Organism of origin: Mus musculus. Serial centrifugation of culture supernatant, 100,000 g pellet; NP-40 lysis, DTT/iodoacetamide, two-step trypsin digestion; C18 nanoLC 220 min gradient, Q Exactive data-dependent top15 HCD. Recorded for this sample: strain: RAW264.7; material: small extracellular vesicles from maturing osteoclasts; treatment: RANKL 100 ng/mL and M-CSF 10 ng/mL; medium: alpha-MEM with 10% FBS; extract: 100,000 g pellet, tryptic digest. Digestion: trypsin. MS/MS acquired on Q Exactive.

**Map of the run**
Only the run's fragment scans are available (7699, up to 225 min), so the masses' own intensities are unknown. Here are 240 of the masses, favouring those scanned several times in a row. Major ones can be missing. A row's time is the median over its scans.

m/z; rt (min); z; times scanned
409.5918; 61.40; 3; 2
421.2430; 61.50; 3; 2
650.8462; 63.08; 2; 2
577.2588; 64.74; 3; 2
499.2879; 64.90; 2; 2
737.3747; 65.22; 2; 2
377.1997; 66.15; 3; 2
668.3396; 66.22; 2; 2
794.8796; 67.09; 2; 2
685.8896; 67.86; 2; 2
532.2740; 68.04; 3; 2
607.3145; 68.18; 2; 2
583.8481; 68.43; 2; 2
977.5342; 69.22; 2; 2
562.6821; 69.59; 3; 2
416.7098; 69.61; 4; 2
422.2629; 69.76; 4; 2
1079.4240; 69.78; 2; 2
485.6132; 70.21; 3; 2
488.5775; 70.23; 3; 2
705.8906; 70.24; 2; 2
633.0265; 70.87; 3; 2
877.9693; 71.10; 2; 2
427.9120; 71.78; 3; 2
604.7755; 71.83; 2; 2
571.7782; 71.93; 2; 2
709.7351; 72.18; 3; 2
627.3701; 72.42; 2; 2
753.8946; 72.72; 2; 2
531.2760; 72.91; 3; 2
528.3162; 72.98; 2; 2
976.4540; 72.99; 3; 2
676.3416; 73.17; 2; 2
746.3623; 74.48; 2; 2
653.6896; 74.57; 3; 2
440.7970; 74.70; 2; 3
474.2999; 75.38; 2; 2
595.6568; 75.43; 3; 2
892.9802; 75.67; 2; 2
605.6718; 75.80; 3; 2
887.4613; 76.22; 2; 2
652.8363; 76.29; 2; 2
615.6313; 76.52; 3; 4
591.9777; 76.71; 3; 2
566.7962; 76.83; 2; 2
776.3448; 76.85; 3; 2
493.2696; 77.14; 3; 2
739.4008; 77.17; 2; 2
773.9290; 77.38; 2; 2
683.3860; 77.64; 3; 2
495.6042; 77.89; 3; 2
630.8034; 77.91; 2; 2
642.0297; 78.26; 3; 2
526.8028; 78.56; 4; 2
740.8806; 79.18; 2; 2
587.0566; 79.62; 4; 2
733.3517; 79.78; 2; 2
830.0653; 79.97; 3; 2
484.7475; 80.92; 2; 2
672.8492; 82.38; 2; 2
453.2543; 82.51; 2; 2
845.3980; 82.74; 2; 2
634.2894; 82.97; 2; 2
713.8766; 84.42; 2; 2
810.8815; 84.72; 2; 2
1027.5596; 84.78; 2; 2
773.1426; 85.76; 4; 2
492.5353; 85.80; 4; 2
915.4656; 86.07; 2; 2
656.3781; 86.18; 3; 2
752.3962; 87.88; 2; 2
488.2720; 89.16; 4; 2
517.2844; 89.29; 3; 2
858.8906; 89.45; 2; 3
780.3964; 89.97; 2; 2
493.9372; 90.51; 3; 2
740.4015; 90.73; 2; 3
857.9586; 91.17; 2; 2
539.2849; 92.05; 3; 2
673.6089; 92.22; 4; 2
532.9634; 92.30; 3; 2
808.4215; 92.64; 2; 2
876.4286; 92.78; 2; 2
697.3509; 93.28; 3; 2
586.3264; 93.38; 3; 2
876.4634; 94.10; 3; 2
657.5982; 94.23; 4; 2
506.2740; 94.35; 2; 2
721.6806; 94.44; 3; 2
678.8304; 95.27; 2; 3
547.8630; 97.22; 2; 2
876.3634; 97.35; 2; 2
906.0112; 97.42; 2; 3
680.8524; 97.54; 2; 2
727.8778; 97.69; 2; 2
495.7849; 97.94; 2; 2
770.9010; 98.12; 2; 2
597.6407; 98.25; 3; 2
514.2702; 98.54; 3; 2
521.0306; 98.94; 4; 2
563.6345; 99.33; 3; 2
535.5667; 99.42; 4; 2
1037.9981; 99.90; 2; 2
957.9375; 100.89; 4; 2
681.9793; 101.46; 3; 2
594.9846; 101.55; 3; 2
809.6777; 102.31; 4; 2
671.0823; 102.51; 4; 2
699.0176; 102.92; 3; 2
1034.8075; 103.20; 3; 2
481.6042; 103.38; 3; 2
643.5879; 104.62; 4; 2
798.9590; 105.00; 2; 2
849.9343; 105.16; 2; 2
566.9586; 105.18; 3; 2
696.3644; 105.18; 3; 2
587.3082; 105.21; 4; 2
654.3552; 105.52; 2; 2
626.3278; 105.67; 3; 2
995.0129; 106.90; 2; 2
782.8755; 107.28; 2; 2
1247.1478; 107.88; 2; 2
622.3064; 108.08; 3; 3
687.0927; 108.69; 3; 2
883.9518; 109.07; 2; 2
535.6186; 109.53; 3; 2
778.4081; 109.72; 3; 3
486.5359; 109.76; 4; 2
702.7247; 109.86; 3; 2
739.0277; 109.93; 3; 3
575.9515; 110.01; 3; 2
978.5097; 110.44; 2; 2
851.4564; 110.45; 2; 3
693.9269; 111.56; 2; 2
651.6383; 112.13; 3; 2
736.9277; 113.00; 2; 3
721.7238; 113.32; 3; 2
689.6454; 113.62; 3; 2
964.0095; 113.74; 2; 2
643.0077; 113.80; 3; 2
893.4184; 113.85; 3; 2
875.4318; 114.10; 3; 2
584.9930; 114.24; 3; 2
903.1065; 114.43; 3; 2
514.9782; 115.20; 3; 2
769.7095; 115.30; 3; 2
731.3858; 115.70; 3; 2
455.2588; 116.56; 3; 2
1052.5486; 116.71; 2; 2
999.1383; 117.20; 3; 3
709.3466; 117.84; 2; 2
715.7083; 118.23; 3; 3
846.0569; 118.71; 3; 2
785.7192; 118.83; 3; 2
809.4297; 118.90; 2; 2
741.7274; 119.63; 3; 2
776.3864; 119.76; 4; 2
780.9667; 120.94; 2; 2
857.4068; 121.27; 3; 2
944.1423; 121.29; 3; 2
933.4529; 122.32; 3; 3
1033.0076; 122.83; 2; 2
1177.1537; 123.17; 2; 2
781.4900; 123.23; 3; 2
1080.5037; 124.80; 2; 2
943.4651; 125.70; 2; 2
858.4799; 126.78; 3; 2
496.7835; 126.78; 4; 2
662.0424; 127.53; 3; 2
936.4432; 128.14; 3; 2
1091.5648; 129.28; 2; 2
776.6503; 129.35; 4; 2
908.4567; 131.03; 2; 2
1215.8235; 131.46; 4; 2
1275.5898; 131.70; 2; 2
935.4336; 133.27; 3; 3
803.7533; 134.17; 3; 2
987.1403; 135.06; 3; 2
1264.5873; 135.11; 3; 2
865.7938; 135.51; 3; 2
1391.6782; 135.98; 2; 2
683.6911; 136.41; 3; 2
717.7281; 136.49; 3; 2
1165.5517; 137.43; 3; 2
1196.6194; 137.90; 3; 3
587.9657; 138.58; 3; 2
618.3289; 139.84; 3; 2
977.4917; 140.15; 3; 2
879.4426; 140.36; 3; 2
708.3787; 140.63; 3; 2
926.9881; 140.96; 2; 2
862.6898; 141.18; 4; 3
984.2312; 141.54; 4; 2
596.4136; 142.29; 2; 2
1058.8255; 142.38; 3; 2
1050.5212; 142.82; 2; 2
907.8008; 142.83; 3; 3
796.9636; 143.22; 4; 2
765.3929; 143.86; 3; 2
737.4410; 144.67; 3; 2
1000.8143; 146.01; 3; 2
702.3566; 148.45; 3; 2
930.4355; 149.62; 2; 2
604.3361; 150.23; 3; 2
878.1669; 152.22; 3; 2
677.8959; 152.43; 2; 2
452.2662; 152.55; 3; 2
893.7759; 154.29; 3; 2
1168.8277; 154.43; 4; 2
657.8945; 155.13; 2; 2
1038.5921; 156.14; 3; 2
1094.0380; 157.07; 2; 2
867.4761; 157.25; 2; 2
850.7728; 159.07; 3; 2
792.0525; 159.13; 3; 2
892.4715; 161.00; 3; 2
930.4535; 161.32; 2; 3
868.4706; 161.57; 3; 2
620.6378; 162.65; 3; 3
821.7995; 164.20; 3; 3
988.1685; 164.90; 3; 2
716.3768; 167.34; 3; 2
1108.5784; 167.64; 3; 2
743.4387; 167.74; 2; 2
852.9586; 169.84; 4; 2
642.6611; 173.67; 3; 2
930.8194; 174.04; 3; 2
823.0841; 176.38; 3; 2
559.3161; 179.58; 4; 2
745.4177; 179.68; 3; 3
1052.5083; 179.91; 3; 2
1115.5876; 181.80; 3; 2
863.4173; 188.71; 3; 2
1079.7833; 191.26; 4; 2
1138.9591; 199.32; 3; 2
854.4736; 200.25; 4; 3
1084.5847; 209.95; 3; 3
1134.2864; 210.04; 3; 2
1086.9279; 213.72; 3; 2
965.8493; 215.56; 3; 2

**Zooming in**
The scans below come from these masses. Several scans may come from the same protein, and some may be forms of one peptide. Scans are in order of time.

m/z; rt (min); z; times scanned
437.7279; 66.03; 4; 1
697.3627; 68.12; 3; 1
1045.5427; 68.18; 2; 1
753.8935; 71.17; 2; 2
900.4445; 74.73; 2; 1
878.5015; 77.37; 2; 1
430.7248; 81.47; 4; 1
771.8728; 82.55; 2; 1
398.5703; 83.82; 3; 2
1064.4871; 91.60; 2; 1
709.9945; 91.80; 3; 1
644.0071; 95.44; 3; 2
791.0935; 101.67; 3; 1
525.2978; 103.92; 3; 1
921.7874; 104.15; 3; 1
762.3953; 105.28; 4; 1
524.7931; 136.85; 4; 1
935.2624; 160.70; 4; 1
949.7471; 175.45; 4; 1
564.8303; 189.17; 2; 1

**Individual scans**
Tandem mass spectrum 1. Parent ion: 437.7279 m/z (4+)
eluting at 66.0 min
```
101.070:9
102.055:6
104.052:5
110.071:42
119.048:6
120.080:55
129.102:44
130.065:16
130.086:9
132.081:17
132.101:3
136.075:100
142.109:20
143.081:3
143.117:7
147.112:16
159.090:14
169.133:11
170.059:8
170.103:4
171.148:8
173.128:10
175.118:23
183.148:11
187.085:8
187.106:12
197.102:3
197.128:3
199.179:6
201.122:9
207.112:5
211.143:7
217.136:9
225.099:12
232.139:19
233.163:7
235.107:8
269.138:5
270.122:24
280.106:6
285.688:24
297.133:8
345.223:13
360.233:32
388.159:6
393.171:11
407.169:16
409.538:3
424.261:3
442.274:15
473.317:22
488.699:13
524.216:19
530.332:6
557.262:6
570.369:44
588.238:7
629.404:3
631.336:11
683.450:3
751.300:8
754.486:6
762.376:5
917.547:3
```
Assignment: QWYESHYALPLGRK [99%]
Peak labels:
imm Y 136.075
y1-H2O 129.102
y5 570.369
imm H 110.071
y3 360.233
y5++ 285.688
y4 473.317
b8-H2O++ 524.216
y1 147.112
b6-H2O++ 407.169
imm W 159.090
b7-H2O++ 488.699
internal-SH 225.099
internal-LP-CO 183.148
y1-NH3 130.086
a1 101.070
internal-YA 235.107
b2-H2O 297.133
internal-LP 211.143
imm E 102.055
internal-SHY 388.159
y7 754.486
internal-YA-CO 207.112
internal-PLGR 424.261
y8 917.547
y6 683.450
internal-SH-CO 197.102

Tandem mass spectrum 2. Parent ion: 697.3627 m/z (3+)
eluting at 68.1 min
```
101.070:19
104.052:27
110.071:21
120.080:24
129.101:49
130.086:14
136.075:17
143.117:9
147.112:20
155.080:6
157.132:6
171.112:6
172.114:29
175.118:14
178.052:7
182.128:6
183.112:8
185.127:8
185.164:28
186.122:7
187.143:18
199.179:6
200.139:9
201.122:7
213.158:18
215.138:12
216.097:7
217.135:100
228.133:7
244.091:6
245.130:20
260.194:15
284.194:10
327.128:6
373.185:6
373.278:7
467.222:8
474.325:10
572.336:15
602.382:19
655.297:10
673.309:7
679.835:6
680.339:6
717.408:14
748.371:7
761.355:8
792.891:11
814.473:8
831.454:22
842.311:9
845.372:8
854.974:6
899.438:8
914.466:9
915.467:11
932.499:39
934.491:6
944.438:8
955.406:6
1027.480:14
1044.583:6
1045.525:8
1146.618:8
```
Assignment: MIQDGKGDVTITNDGATILK [99%]
Peak labels:
a2 217.135
y1-H2O 129.101
y9 932.499
imm M 104.052
y8 831.454
b2 245.130
y1 147.112
imm Q 101.070
y6 602.382
y3++ 187.143
y2 260.194
b10-H2O 1027.480
y7 717.408
y1-NH3 130.086
internal-TI 215.138
y9-NH3 915.467
y4 474.325
y18-H2O++ 914.466
y11 1146.618
b9 944.438
b8 845.372
internal-VT-H2O 183.112
y3 373.278
internal-GK 186.122
internal-VT 201.122
internal-TN 216.097
internal-QD 244.091
b3 373.185

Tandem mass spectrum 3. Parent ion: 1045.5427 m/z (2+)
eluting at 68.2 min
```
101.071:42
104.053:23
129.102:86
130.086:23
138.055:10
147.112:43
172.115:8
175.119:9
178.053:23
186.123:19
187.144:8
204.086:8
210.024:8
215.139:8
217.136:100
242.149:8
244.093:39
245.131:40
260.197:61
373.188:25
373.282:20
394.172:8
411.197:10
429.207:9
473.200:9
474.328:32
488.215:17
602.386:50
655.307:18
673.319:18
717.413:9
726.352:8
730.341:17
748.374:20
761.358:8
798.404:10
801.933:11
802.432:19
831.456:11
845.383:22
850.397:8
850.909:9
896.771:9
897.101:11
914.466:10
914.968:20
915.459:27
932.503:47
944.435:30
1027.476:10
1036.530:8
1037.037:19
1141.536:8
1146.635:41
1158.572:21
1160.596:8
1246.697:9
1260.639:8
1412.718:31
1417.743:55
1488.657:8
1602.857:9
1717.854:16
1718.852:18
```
Same neutral mass as scan 2, in a different charge state and at about the same time. Shared peaks include that scan's y2, y3, y4, y6, y7, y8, y9 and y11.
Assignment: MIQDGKGDVTITNDGATILK [99%]
Peak labels:
a2 217.136
y1-H2O 129.102
y2 260.197
y14 1417.743
y6 602.386
y9 932.503
y1 147.112
imm Q 101.071
y11 1146.635
b2 245.131
internal-QD 244.093
y4 474.328
b9 944.435
b3 373.188
imm M 104.053
y1-NH3 130.086
b8 845.383
b11 1158.572
y3 373.282
y18-NH3++ 914.968
y16++ iso1 802.432
prec-NH3++ 1037.037
internal-GK 186.123
b4 488.215
y8 831.456
y16++ 801.933
b10-H2O 1027.476
y18-H2O++ 914.466
internal-QDGK 429.207
y16 1602.857
y7 717.413
internal-TI 215.139
internal-TI-CO 187.144
b17-H2O++ 850.397
prec-H2O++ 1036.530
internal-IQ 242.149

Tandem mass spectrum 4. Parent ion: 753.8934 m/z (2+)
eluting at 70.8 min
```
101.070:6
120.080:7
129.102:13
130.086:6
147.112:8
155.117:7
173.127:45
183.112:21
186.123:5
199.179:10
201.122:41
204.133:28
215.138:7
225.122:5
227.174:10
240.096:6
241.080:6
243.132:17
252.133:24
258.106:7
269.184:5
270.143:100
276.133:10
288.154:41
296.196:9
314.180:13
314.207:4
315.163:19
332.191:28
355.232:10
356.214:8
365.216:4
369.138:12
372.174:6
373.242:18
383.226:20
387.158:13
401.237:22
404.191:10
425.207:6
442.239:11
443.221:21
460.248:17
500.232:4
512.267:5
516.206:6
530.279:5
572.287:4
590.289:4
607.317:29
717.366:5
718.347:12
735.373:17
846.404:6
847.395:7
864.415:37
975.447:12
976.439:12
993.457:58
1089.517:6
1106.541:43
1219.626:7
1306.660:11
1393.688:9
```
Assignment: ISSLLEEQFQQGK [99%]
Peak labels:
b3-H2O 270.143
y8 993.457
a2 173.127
y9 1106.541
b3 288.154
b2 201.122
y7 864.415
y5 607.317
y3 332.191
y2 204.133
b4 401.237
y4-NH3 443.221
b2-H2O 183.112
b4-H2O 383.226
y3-NH3 315.163
a4 373.242
y6 735.373
y4 460.248
internal-LE 243.132
y1-H2O 129.102
y3-H2O 314.180
y8-NH3 976.439
y6-NH3 718.347
y8-H2O 975.447
y4-H2O 442.239
y11 1306.660
internal-QF 276.133
internal-LL-CO 199.179
internal-QFQ 404.191
internal-LL 227.174
y12 1393.688
internal-SLL-H2O 296.196
y1 147.112
internal-LLE 356.214
internal-EQ 258.106
internal-LE-CO 215.138
imm F 120.080
y7-NH3 847.395
y10 1219.626
internal-EQ-H2O 240.096
y7-H2O 846.404
imm Q 101.070
y1-NH3 130.086
y9-NH3 1089.517
internal-LEE 372.174
y2-H2O 186.123
internal-LE-H2O 225.122
y5-NH3 590.289
internal-SLL 314.207
internal-LEEQ 500.232

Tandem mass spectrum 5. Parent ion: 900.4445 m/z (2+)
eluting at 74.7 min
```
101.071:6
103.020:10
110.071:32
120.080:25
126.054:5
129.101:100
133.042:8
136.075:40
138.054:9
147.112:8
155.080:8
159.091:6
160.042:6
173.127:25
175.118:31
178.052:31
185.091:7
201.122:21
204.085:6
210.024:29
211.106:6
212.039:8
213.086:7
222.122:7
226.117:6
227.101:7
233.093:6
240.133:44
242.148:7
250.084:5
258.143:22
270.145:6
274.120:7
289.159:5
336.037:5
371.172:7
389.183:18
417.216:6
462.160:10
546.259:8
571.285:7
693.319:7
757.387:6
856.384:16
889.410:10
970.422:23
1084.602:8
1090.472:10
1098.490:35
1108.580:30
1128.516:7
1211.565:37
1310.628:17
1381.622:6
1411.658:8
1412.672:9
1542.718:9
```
Assignment: EKMTVLQNYFEQNR [99%]
Peak labels:
b2-H2O 240.133
imm Y 136.075
y9 1211.565
y8 1098.490
y1 175.118
internal-TV-CO 173.127
imm F 120.080
y7 970.422
b2 258.143
internal-TV 201.122
b3 389.183
y10 1310.628
y6 856.384
y11 iso1 1412.672
y12 1542.718
y11 1411.658
y4 546.259
y5 693.319
b3-H2O 371.172
internal-LQ 242.148
b5-H2O 571.285
imm Q 101.071
internal-MT 233.093
y3 417.216
y2 289.159

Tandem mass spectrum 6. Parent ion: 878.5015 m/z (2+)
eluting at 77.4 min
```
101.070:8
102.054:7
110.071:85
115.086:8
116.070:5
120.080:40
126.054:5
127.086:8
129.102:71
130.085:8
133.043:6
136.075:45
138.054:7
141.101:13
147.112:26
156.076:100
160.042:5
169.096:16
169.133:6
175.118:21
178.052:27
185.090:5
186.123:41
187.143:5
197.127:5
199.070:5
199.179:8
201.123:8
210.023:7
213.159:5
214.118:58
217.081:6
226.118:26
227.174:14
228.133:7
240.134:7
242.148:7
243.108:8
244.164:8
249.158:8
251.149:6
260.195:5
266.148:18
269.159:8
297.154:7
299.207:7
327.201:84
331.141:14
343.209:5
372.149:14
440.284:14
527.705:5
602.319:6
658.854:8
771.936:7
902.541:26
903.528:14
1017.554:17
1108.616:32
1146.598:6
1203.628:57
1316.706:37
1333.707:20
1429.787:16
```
Assignment: NVLLLGEDGAGKTSLIR [99%]
Peak labels:
b3 327.201
b2 214.118
y12 1203.628
a2 186.123
y13 1316.706
y9 902.541
y1 175.118
y10 1017.554
y14 1429.787
b4 440.284
y13++ 658.854
a3 299.207
y15++ 771.936
imm E 102.054
y11 1146.598
y12++ 602.319

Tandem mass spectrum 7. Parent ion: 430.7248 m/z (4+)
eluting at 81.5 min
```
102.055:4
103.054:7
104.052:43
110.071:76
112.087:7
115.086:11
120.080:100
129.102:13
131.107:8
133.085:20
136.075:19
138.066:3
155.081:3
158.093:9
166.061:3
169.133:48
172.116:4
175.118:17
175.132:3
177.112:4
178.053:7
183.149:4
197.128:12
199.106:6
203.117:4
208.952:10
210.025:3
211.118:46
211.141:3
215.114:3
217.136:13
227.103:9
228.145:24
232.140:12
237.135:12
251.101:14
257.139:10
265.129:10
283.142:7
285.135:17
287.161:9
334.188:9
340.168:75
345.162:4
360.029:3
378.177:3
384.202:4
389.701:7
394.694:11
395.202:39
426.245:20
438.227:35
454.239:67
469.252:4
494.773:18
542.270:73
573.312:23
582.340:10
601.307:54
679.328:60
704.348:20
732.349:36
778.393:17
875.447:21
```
Assignment: ARPEFMLPVHFYGR [99%]
Peak labels:
imm F 120.080
imm H 110.071
y5++ 340.168
y4 542.270
b4 454.239
y5 679.328
b5 601.307
internal-PV-CO 169.133
b2-NH3 211.118
imm M 104.052
y3 395.202
b6 732.349
y7++ 438.227
b2 228.145
a5 573.312
y7 875.447
a4 426.245
a6 704.348
imm Y 136.075
y8++ 494.773
y6 778.393
internal-HF 285.135
y1 175.118
y2 232.140
internal-PV 197.128
internal-VH 237.135
internal-HF-CO 257.139
internal-PVH 334.188
internal-PE 227.103
y1-NH3 158.093
imm R-NH3 112.087
y6++ 389.701
internal-PE-CO 199.106
internal-VHF 384.202
imm E 102.055
y2-NH3 215.114
y3-NH3 378.177

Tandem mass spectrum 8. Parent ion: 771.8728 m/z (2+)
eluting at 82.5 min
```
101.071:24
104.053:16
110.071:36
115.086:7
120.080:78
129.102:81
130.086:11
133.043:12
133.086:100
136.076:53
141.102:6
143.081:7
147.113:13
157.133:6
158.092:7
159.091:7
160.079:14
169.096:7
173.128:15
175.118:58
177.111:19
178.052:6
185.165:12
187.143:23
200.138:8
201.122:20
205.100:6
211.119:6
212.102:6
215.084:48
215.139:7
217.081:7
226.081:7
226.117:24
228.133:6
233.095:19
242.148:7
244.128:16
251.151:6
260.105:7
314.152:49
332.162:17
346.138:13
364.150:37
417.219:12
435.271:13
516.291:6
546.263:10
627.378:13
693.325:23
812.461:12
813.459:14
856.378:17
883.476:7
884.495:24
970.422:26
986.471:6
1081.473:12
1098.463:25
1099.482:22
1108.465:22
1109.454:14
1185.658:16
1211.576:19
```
Against scan 5, the neutral mass is about 257.14 Da lighter. Shared peaks include that scan's y1, y3, y4, y5 and y9.
Assignment: MTVLQNYFEQNR [99%]
Peak labels:
imm F 120.080
y1 175.118
imm Y 136.076
b3-H2O 314.152
b2-H2O 215.084
imm Q 101.071
y5 693.325
b2 233.095
y9 1211.576
b3 332.162
imm M 104.053
y3 417.219
y8-NH3 1081.473
y4 546.263
y1-NH3 158.092
a2 205.100

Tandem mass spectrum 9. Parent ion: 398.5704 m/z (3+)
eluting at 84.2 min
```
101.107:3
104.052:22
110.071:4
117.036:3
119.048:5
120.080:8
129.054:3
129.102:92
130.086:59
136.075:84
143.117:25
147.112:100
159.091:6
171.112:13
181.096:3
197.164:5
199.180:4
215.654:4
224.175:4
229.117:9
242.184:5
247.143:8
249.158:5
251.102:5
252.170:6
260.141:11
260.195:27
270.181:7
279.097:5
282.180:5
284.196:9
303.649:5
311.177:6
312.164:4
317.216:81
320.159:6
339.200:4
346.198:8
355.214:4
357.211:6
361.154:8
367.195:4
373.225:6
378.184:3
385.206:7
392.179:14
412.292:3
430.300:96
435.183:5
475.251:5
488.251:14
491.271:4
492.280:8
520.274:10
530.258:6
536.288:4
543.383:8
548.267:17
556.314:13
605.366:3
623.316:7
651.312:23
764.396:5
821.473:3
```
Assignment: MKLDYILGLK [99%]
Peak labels:
y1 147.112
y4 430.300
y1-H2O 129.102
imm Y 136.075
y3 317.216
y1-NH3 130.086
y2 260.195
internal-LG-CO 143.117
b5 651.312
imm M 104.052
b4 488.251
internal-LDY 392.179
internal-LG 171.112
b2 260.141
internal-KLDY 520.274
internal-ILG 284.196
internal-LD 229.117
y5 543.383
a5 623.316
internal-KLD 357.211
b3 373.225
y2-H2O 242.184
b6 764.396
internal-DY 279.097
internal-DY-CO 251.102
b3-H2O 355.214
y4++ 215.654
y4-H2O 412.292
imm K 101.107
y7 821.473

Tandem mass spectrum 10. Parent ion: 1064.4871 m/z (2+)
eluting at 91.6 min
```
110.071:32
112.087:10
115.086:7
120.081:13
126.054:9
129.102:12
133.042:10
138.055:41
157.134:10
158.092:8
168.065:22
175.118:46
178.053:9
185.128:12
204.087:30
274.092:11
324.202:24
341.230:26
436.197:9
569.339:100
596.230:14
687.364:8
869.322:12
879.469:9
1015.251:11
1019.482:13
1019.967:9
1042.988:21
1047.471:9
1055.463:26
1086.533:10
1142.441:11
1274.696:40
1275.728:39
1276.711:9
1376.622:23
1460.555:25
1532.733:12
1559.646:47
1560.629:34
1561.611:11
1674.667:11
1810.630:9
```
Assignment: ALRLDVGNFSWGSEC[+57.0215]C[+57.0215]TR [99%]
Peak labels:
b5 569.339
y13 1559.646
y1 175.118
b3 341.230
prec-H2O++ 1055.463
y12 1460.555
b3-NH3 324.202
y4 596.230
imm F 120.081
y7 869.322
b14 1532.733
b2 185.128
y14 1674.667
y9 1142.441
imm R-NH3 112.087
imm C(cam) 133.042
a2 157.134
y17-H2O++ 1019.967
y3 436.197
y1-NH3 158.092

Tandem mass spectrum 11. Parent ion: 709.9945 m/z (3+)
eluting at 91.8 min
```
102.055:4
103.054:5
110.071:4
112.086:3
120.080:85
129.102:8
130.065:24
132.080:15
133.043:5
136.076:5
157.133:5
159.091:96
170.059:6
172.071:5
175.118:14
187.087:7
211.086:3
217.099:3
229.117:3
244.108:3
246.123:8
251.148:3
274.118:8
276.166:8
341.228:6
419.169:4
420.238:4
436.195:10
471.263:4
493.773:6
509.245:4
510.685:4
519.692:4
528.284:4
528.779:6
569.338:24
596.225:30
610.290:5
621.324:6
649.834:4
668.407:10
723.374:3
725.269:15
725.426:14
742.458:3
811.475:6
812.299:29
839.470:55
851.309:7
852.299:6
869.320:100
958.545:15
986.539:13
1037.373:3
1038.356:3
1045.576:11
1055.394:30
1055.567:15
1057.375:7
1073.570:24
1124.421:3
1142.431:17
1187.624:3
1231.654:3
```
The same neutral mass as scan 10, at another charge and at about the same time. Recurring here: that scan's b3, b5, y1, y3, y4, y7 and y9.
Assignment: ALRLDVGNFSWGSEC[+57.0215]C[+57.0215]TR [99%]
Peak labels:
y7 869.320
imm W 159.091
imm F 120.080
b8 839.470
y8 1055.394
y4 596.225
y6 812.299
b5 569.338
b10 1073.570
y9 1142.431
a9 958.545
y5 725.269
b10-H2O 1055.567
y1 175.118
b7 725.426
b9 986.539
a10 1045.576
b6 668.407
y3 436.195
internal-SW-CO 246.123
y2 276.166
internal-SW 274.118
y7-H2O 851.309
b11-H2O++ 621.324
a8 811.475
b10-NH3++ 528.779
b9++ 493.773
b3 341.228
y7-NH3 852.299
internal-GN 172.071
a2 157.133
imm C(cam) 133.043
imm E 102.055
y8-NH3++ 519.692
b10-H2O++ 528.284
y3-NH3 419.169
b8++ 420.238
b12-H2O++ 649.834
internal-WG 244.108
y9-H2O 1124.421
imm R-NH3 112.086
internal-LD 229.117

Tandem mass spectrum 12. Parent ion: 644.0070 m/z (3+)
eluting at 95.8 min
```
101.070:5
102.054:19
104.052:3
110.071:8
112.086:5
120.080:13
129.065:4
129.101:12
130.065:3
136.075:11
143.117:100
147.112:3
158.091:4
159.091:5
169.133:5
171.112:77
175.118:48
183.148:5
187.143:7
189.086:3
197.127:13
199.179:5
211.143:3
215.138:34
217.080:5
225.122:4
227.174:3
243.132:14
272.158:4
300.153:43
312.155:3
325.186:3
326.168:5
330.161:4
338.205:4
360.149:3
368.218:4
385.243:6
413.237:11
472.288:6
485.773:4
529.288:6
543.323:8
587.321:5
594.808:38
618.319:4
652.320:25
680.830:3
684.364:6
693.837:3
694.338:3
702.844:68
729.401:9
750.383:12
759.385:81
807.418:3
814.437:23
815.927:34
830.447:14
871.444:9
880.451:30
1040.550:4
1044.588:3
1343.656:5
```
Assignment: GLEILTDMSRPVQLSDR [99%]
Peak labels:
a2 143.117
y13++ 759.385
b2 171.112
y12++ 702.844
y1 175.118
b3 300.153
y10++ 594.808
y14++ 815.927
internal-LT 215.138
y15++ 880.451
y11++ 652.320
y7 814.437
imm E 102.054
internal-LE 243.132
internal-PV 197.127
y13-H2O++ 750.383
b4 413.237
y15-H2O++ 871.444
internal-LT-CO 187.143
y9++ 529.288
a4 385.243
internal-IL-CO 199.179
imm R-NH3 112.086
internal-TD 217.080
imm Q 101.070
internal-PV-CO 169.133
internal-LE-H2O 225.122
y8++ 485.773
y9-NH3 1040.550
a3 272.158
internal-LTD 330.161
y1-NH3 158.091
y5 618.319
internal-LTD-H2O 312.155
internal-IL 227.174
internal-PVQ 325.186
imm M 104.052
y12-NH3++ 694.338
y14-NH3++ 807.418
internal-TD-CO 189.086
y12-H2O++ 693.837
y3-NH3 360.149

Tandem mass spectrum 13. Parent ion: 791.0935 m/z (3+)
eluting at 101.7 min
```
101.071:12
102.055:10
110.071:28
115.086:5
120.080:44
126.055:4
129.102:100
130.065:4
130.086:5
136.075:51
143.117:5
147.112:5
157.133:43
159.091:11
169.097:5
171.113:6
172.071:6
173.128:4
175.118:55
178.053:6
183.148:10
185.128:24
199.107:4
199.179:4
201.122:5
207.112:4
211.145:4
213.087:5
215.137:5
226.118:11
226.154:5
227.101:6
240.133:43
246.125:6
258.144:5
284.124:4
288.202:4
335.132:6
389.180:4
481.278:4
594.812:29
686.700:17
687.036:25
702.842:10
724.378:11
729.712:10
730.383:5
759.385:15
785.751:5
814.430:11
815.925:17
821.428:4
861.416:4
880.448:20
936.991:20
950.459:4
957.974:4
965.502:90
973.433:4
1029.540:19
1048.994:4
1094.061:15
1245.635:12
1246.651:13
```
Relative to scan 12, the neutral mass is about 441.26 Da heavier. The peaks in common include that scan's y1, y7, y10++, y12++, y13++, y14++ and y15++.
Assignment: ALEKGLEILTDMSRPVQLSDR [99%]
Peak labels:
y17++ 965.502
y1 175.118
internal-EK-H2O 240.133
a2 157.133
y10++ 594.812
y18+++ iso1 687.036
b2 185.128
y16++ 936.991
y15++ 880.448
y18++ 1029.540
y18+++ 686.700
y14++ 815.925
y13++ 759.385
y19++ 1094.061
imm Q 101.071
y7 814.430
b7-NH3 724.378
imm E 102.055
y12++ 702.842
y19+++ 729.712
internal-GL 171.113
internal-LS 201.122
internal-LT 215.137
internal-EK 258.144
internal-GL-CO 143.117
internal-LS-CO 173.128
b5-H2O 481.278

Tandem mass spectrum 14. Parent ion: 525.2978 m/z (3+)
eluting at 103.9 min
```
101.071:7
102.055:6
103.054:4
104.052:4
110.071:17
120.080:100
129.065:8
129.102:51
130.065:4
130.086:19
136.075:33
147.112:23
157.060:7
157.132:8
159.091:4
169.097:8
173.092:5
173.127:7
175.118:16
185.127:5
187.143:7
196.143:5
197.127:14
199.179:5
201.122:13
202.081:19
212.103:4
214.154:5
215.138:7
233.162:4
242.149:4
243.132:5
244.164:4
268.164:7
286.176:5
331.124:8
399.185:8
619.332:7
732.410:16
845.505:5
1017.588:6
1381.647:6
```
Assignment: SNEILTAIIQGMRK [99%]
Peak labels:
y1-H2O 129.102
y1 147.112
b2 202.081
y1-NH3 130.086
y6 732.410
b3 331.124
internal-LTA-H2O 268.164
y5 619.332
imm Q 101.071
imm E 102.055
y9 1017.588
internal-LTA 286.176
y7 845.505
imm M 104.052

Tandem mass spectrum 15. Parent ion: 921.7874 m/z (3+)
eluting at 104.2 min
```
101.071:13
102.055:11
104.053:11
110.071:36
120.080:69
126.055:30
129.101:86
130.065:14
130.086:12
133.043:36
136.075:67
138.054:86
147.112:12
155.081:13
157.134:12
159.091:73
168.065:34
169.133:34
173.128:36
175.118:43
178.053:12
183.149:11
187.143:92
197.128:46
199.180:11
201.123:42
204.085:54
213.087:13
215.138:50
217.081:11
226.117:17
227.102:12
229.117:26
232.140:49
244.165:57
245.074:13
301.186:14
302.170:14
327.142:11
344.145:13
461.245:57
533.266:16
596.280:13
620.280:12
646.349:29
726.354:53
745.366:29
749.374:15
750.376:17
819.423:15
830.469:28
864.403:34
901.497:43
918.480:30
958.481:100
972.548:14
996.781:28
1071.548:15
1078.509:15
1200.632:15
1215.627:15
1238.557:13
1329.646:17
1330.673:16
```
Assignment: TVRPFSMVC[+57.0215]C[+57.0215]PVNENAAALIVSDGR [99%]
Peak labels:
imm F 120.080
y2 232.140
y1 175.118
y9 901.497
b2 201.123
imm C(cam) 133.043
a2 173.128
b8 918.480
y6 646.349
y8 830.469
y5 533.266
b9 1078.509
b7 819.423
y12 1215.627
y10 972.548
b10 1238.557
imm M 104.053
imm E 102.055

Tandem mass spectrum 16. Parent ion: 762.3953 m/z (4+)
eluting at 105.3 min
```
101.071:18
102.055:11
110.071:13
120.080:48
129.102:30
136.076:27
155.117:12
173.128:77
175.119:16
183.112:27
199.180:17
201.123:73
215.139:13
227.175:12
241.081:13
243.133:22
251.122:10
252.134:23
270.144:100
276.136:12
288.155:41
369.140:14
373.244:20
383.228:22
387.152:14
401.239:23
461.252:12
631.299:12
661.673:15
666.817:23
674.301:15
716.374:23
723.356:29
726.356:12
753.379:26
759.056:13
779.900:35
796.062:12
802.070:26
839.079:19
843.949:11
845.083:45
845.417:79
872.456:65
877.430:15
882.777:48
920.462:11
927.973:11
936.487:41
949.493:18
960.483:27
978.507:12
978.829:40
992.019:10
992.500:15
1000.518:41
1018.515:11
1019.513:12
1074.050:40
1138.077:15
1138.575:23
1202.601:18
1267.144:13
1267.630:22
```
Against scan 4, this peptide measures about 1539.78 Da heavier. The peaks in common include that scan's b2, b3 and b4.
Assignment: ISSLLEEQFQQGKLLAC[+57.0215]IASRPGQC[+57.0215]GR [99%]
Peak labels:
b3-H2O 270.144
y22+++ iso1 845.417
a2 173.128
b2 201.123
y16++ 872.456
y23+++ 882.777
imm F 120.080
y22+++ 845.083
y18++ 1000.518
y17++ 936.487
b3 288.155
y19++ 1074.050
y14++ 779.900
y13++ 723.356
b2-H2O 183.112
y21+++ 802.070
y12++ 666.817
y19+++ 716.374
y20++ iso1 1138.575
b4 401.239
internal-LE 243.133
b4-H2O 383.228
a4 373.244
imm Q 101.071
y21++ 1202.601
y25+++ 949.493
internal-LL-CO 199.180
y1 175.119
y6 674.301
y20++ 1138.077
internal-EEQ 387.152
internal-EEQ-H2O 369.140
internal-LE-CO 215.139
y20+++ 759.056
y11++ 631.299
internal-LL 227.175
internal-QF 276.136
y24+++ 920.462
y17-NH3++ 927.973
imm E 102.055
y15++ 843.949

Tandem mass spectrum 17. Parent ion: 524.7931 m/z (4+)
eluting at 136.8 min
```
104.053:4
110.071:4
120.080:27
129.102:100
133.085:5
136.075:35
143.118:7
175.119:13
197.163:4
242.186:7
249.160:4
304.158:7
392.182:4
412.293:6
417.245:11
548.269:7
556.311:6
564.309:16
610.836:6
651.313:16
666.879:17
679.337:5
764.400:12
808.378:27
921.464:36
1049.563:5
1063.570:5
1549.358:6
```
Relative to scan 9, the neutral mass is about 902.45 Da heavier. Recurring here: scan 9's b5 and b6. Moved by the same mass, divided by the ion's charge: scan 9's y1 to 1049.563 (y8 here), y4++ to 666.879 (y11++ here).
Assignment: MKLDYILGLKIEDFLER [98%]
Peak labels:
y7 921.464
imm Y 136.075
imm F 120.080
y6 808.378
y11++ 666.879
y4 564.309
b5 651.313
y1 175.119
b6 764.400
y3 417.245
internal-KL 242.186
y2 304.158
internal-LGLK 412.293
y5 679.337
y8 1049.563
internal-LDY 392.182
imm M 104.053

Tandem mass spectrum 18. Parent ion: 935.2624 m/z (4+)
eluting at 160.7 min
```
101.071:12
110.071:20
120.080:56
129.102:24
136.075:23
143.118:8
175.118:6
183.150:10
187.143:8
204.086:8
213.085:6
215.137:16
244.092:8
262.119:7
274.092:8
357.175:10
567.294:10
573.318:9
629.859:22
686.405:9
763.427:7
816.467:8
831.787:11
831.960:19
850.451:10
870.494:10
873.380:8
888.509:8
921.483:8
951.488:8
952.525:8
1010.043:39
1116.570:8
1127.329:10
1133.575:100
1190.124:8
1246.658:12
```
Assignment: VASGKLPINHQIIYQLQDVFNLLPDASLQEFVK [90%]
Peak labels:
y10 1133.575
imm F 120.080
b18++ 1010.043
y1-H2O 129.102
imm Y 136.075
b12++ 629.859
imm H 110.071
b15++ 831.960
y11 1246.658
imm Q 101.071
y10++ 567.294
y7 850.451
internal-LQD 357.175
b13++ 686.405
b11++ 573.318
y10-NH3 1116.570
a2 143.118
b21++ 1190.124
internal-QD 244.092
y8 921.483
b16++ 888.509
b17++ 952.525
y6 763.427
internal-PD 213.085

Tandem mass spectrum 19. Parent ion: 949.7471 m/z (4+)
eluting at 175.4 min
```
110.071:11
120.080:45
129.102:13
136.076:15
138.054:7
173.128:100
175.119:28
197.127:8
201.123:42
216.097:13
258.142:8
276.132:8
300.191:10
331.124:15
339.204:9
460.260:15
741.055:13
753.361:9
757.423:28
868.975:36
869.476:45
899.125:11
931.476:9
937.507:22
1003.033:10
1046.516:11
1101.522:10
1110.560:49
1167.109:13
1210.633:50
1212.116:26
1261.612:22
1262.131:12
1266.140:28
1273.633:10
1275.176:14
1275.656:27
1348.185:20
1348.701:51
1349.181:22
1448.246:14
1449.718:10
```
Assignment: SITNDSAVLSLFQSINTMHPQLLELLNQLDERR [90%]
Peak labels:
a2 173.128
y20++ 1210.633
y18++ 1110.560
y14++ iso1 869.476
imm F 120.080
b2 201.123
y14++ 868.975
y1 175.119
y21-NH3++ 1266.140
y15++ 937.507
y22++ 1348.185
y3 460.260
internal-TND 331.124
y24++ 1448.246
y19++ 1167.109
internal-TN 216.097
y22+++ 899.125
imm H 110.071
internal-VLS 300.191
y16++ 1003.033
internal-FQ 276.132
internal-SAV 258.142

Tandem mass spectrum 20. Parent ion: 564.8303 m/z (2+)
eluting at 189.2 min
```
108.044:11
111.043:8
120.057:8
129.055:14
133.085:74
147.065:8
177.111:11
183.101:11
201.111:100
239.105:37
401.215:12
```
Assignment: unidentified

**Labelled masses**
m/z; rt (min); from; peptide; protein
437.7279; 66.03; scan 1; QWYESHYALPLGRK; Rps8
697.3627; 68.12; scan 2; MIQDGKGDVTITNDGATILK; Cct4
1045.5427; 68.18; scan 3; MIQDGKGDVTITNDGATILK; Cct4
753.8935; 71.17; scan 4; ISSLLEEQFQQGK; Rps8
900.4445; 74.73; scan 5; EKMTVLQNYFEQNR; Atp6v1g1
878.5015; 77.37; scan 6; NVLLLGEDGAGKTSLIR; Dync1li1
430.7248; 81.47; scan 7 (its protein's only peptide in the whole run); ARPEFMLPVHFYGR; Pygl (rests on one peptide)
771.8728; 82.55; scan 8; MTVLQNYFEQNR; Atp6v1g1
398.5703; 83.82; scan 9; MKLDYILGLK; Rps9
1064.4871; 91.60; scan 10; ALRLDVGNFSWGSEC[+57.0215]C[+57.0215]TR; Rps8
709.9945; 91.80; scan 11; ALRLDVGNFSWGSEC[+57.0215]C[+57.0215]TR; Rps8
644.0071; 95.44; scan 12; GLEILTDMSRPVQLSDR; Cct4
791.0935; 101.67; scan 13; ALEKGLEILTDMSRPVQLSDR; Cct4
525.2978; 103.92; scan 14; SNEILTAIIQGMRK; Kpnb1
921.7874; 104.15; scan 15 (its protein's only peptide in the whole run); TVRPFSMVC[+57.0215]C[+57.0215]PVNENAAALIVSDGR; Wdr11 (rests on one peptide)
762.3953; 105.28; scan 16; ISSLLEEQFQQGKLLAC[+57.0215]IASRPGQC[+57.0215]GR; Rps8
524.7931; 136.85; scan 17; MKLDYILGLKIEDFLER; Rps9
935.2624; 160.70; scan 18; VASGKLPINHQIIYQLQDVFNLLPDASLQEFVK; Psmd7
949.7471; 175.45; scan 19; SITNDSAVLSLFQSINTMHPQLLELLNQLDERR; Hgs
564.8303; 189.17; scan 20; not assigned; -

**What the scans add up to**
- Scans 1, 4, 10, 11 and 16: 4 peptides of Small ribosomal subunit protein eS8 (Rps8, P62242). These scans cover residues 57-74, 111-124 and 158-184 of its 208 residues.
- Scans 2, 3, 12 and 13: 3 peptides of T-complex protein 1 subunit delta (Cct4, P80315). These scans cover residues 60-79 and 140-160 of its 539 residues.
- Scans 5 and 8: 2 peptides of V-type proton ATPase subunit G 1 (Atp6v1g1, Q9CR51). These scans cover residues 79-92 of its 118 residues.
- Scans 9 and 17: 2 peptides of Small ribosomal subunit protein uS4 (Rps9, Q6ZWN5). These scans cover residues 92-108 of its 194 residues.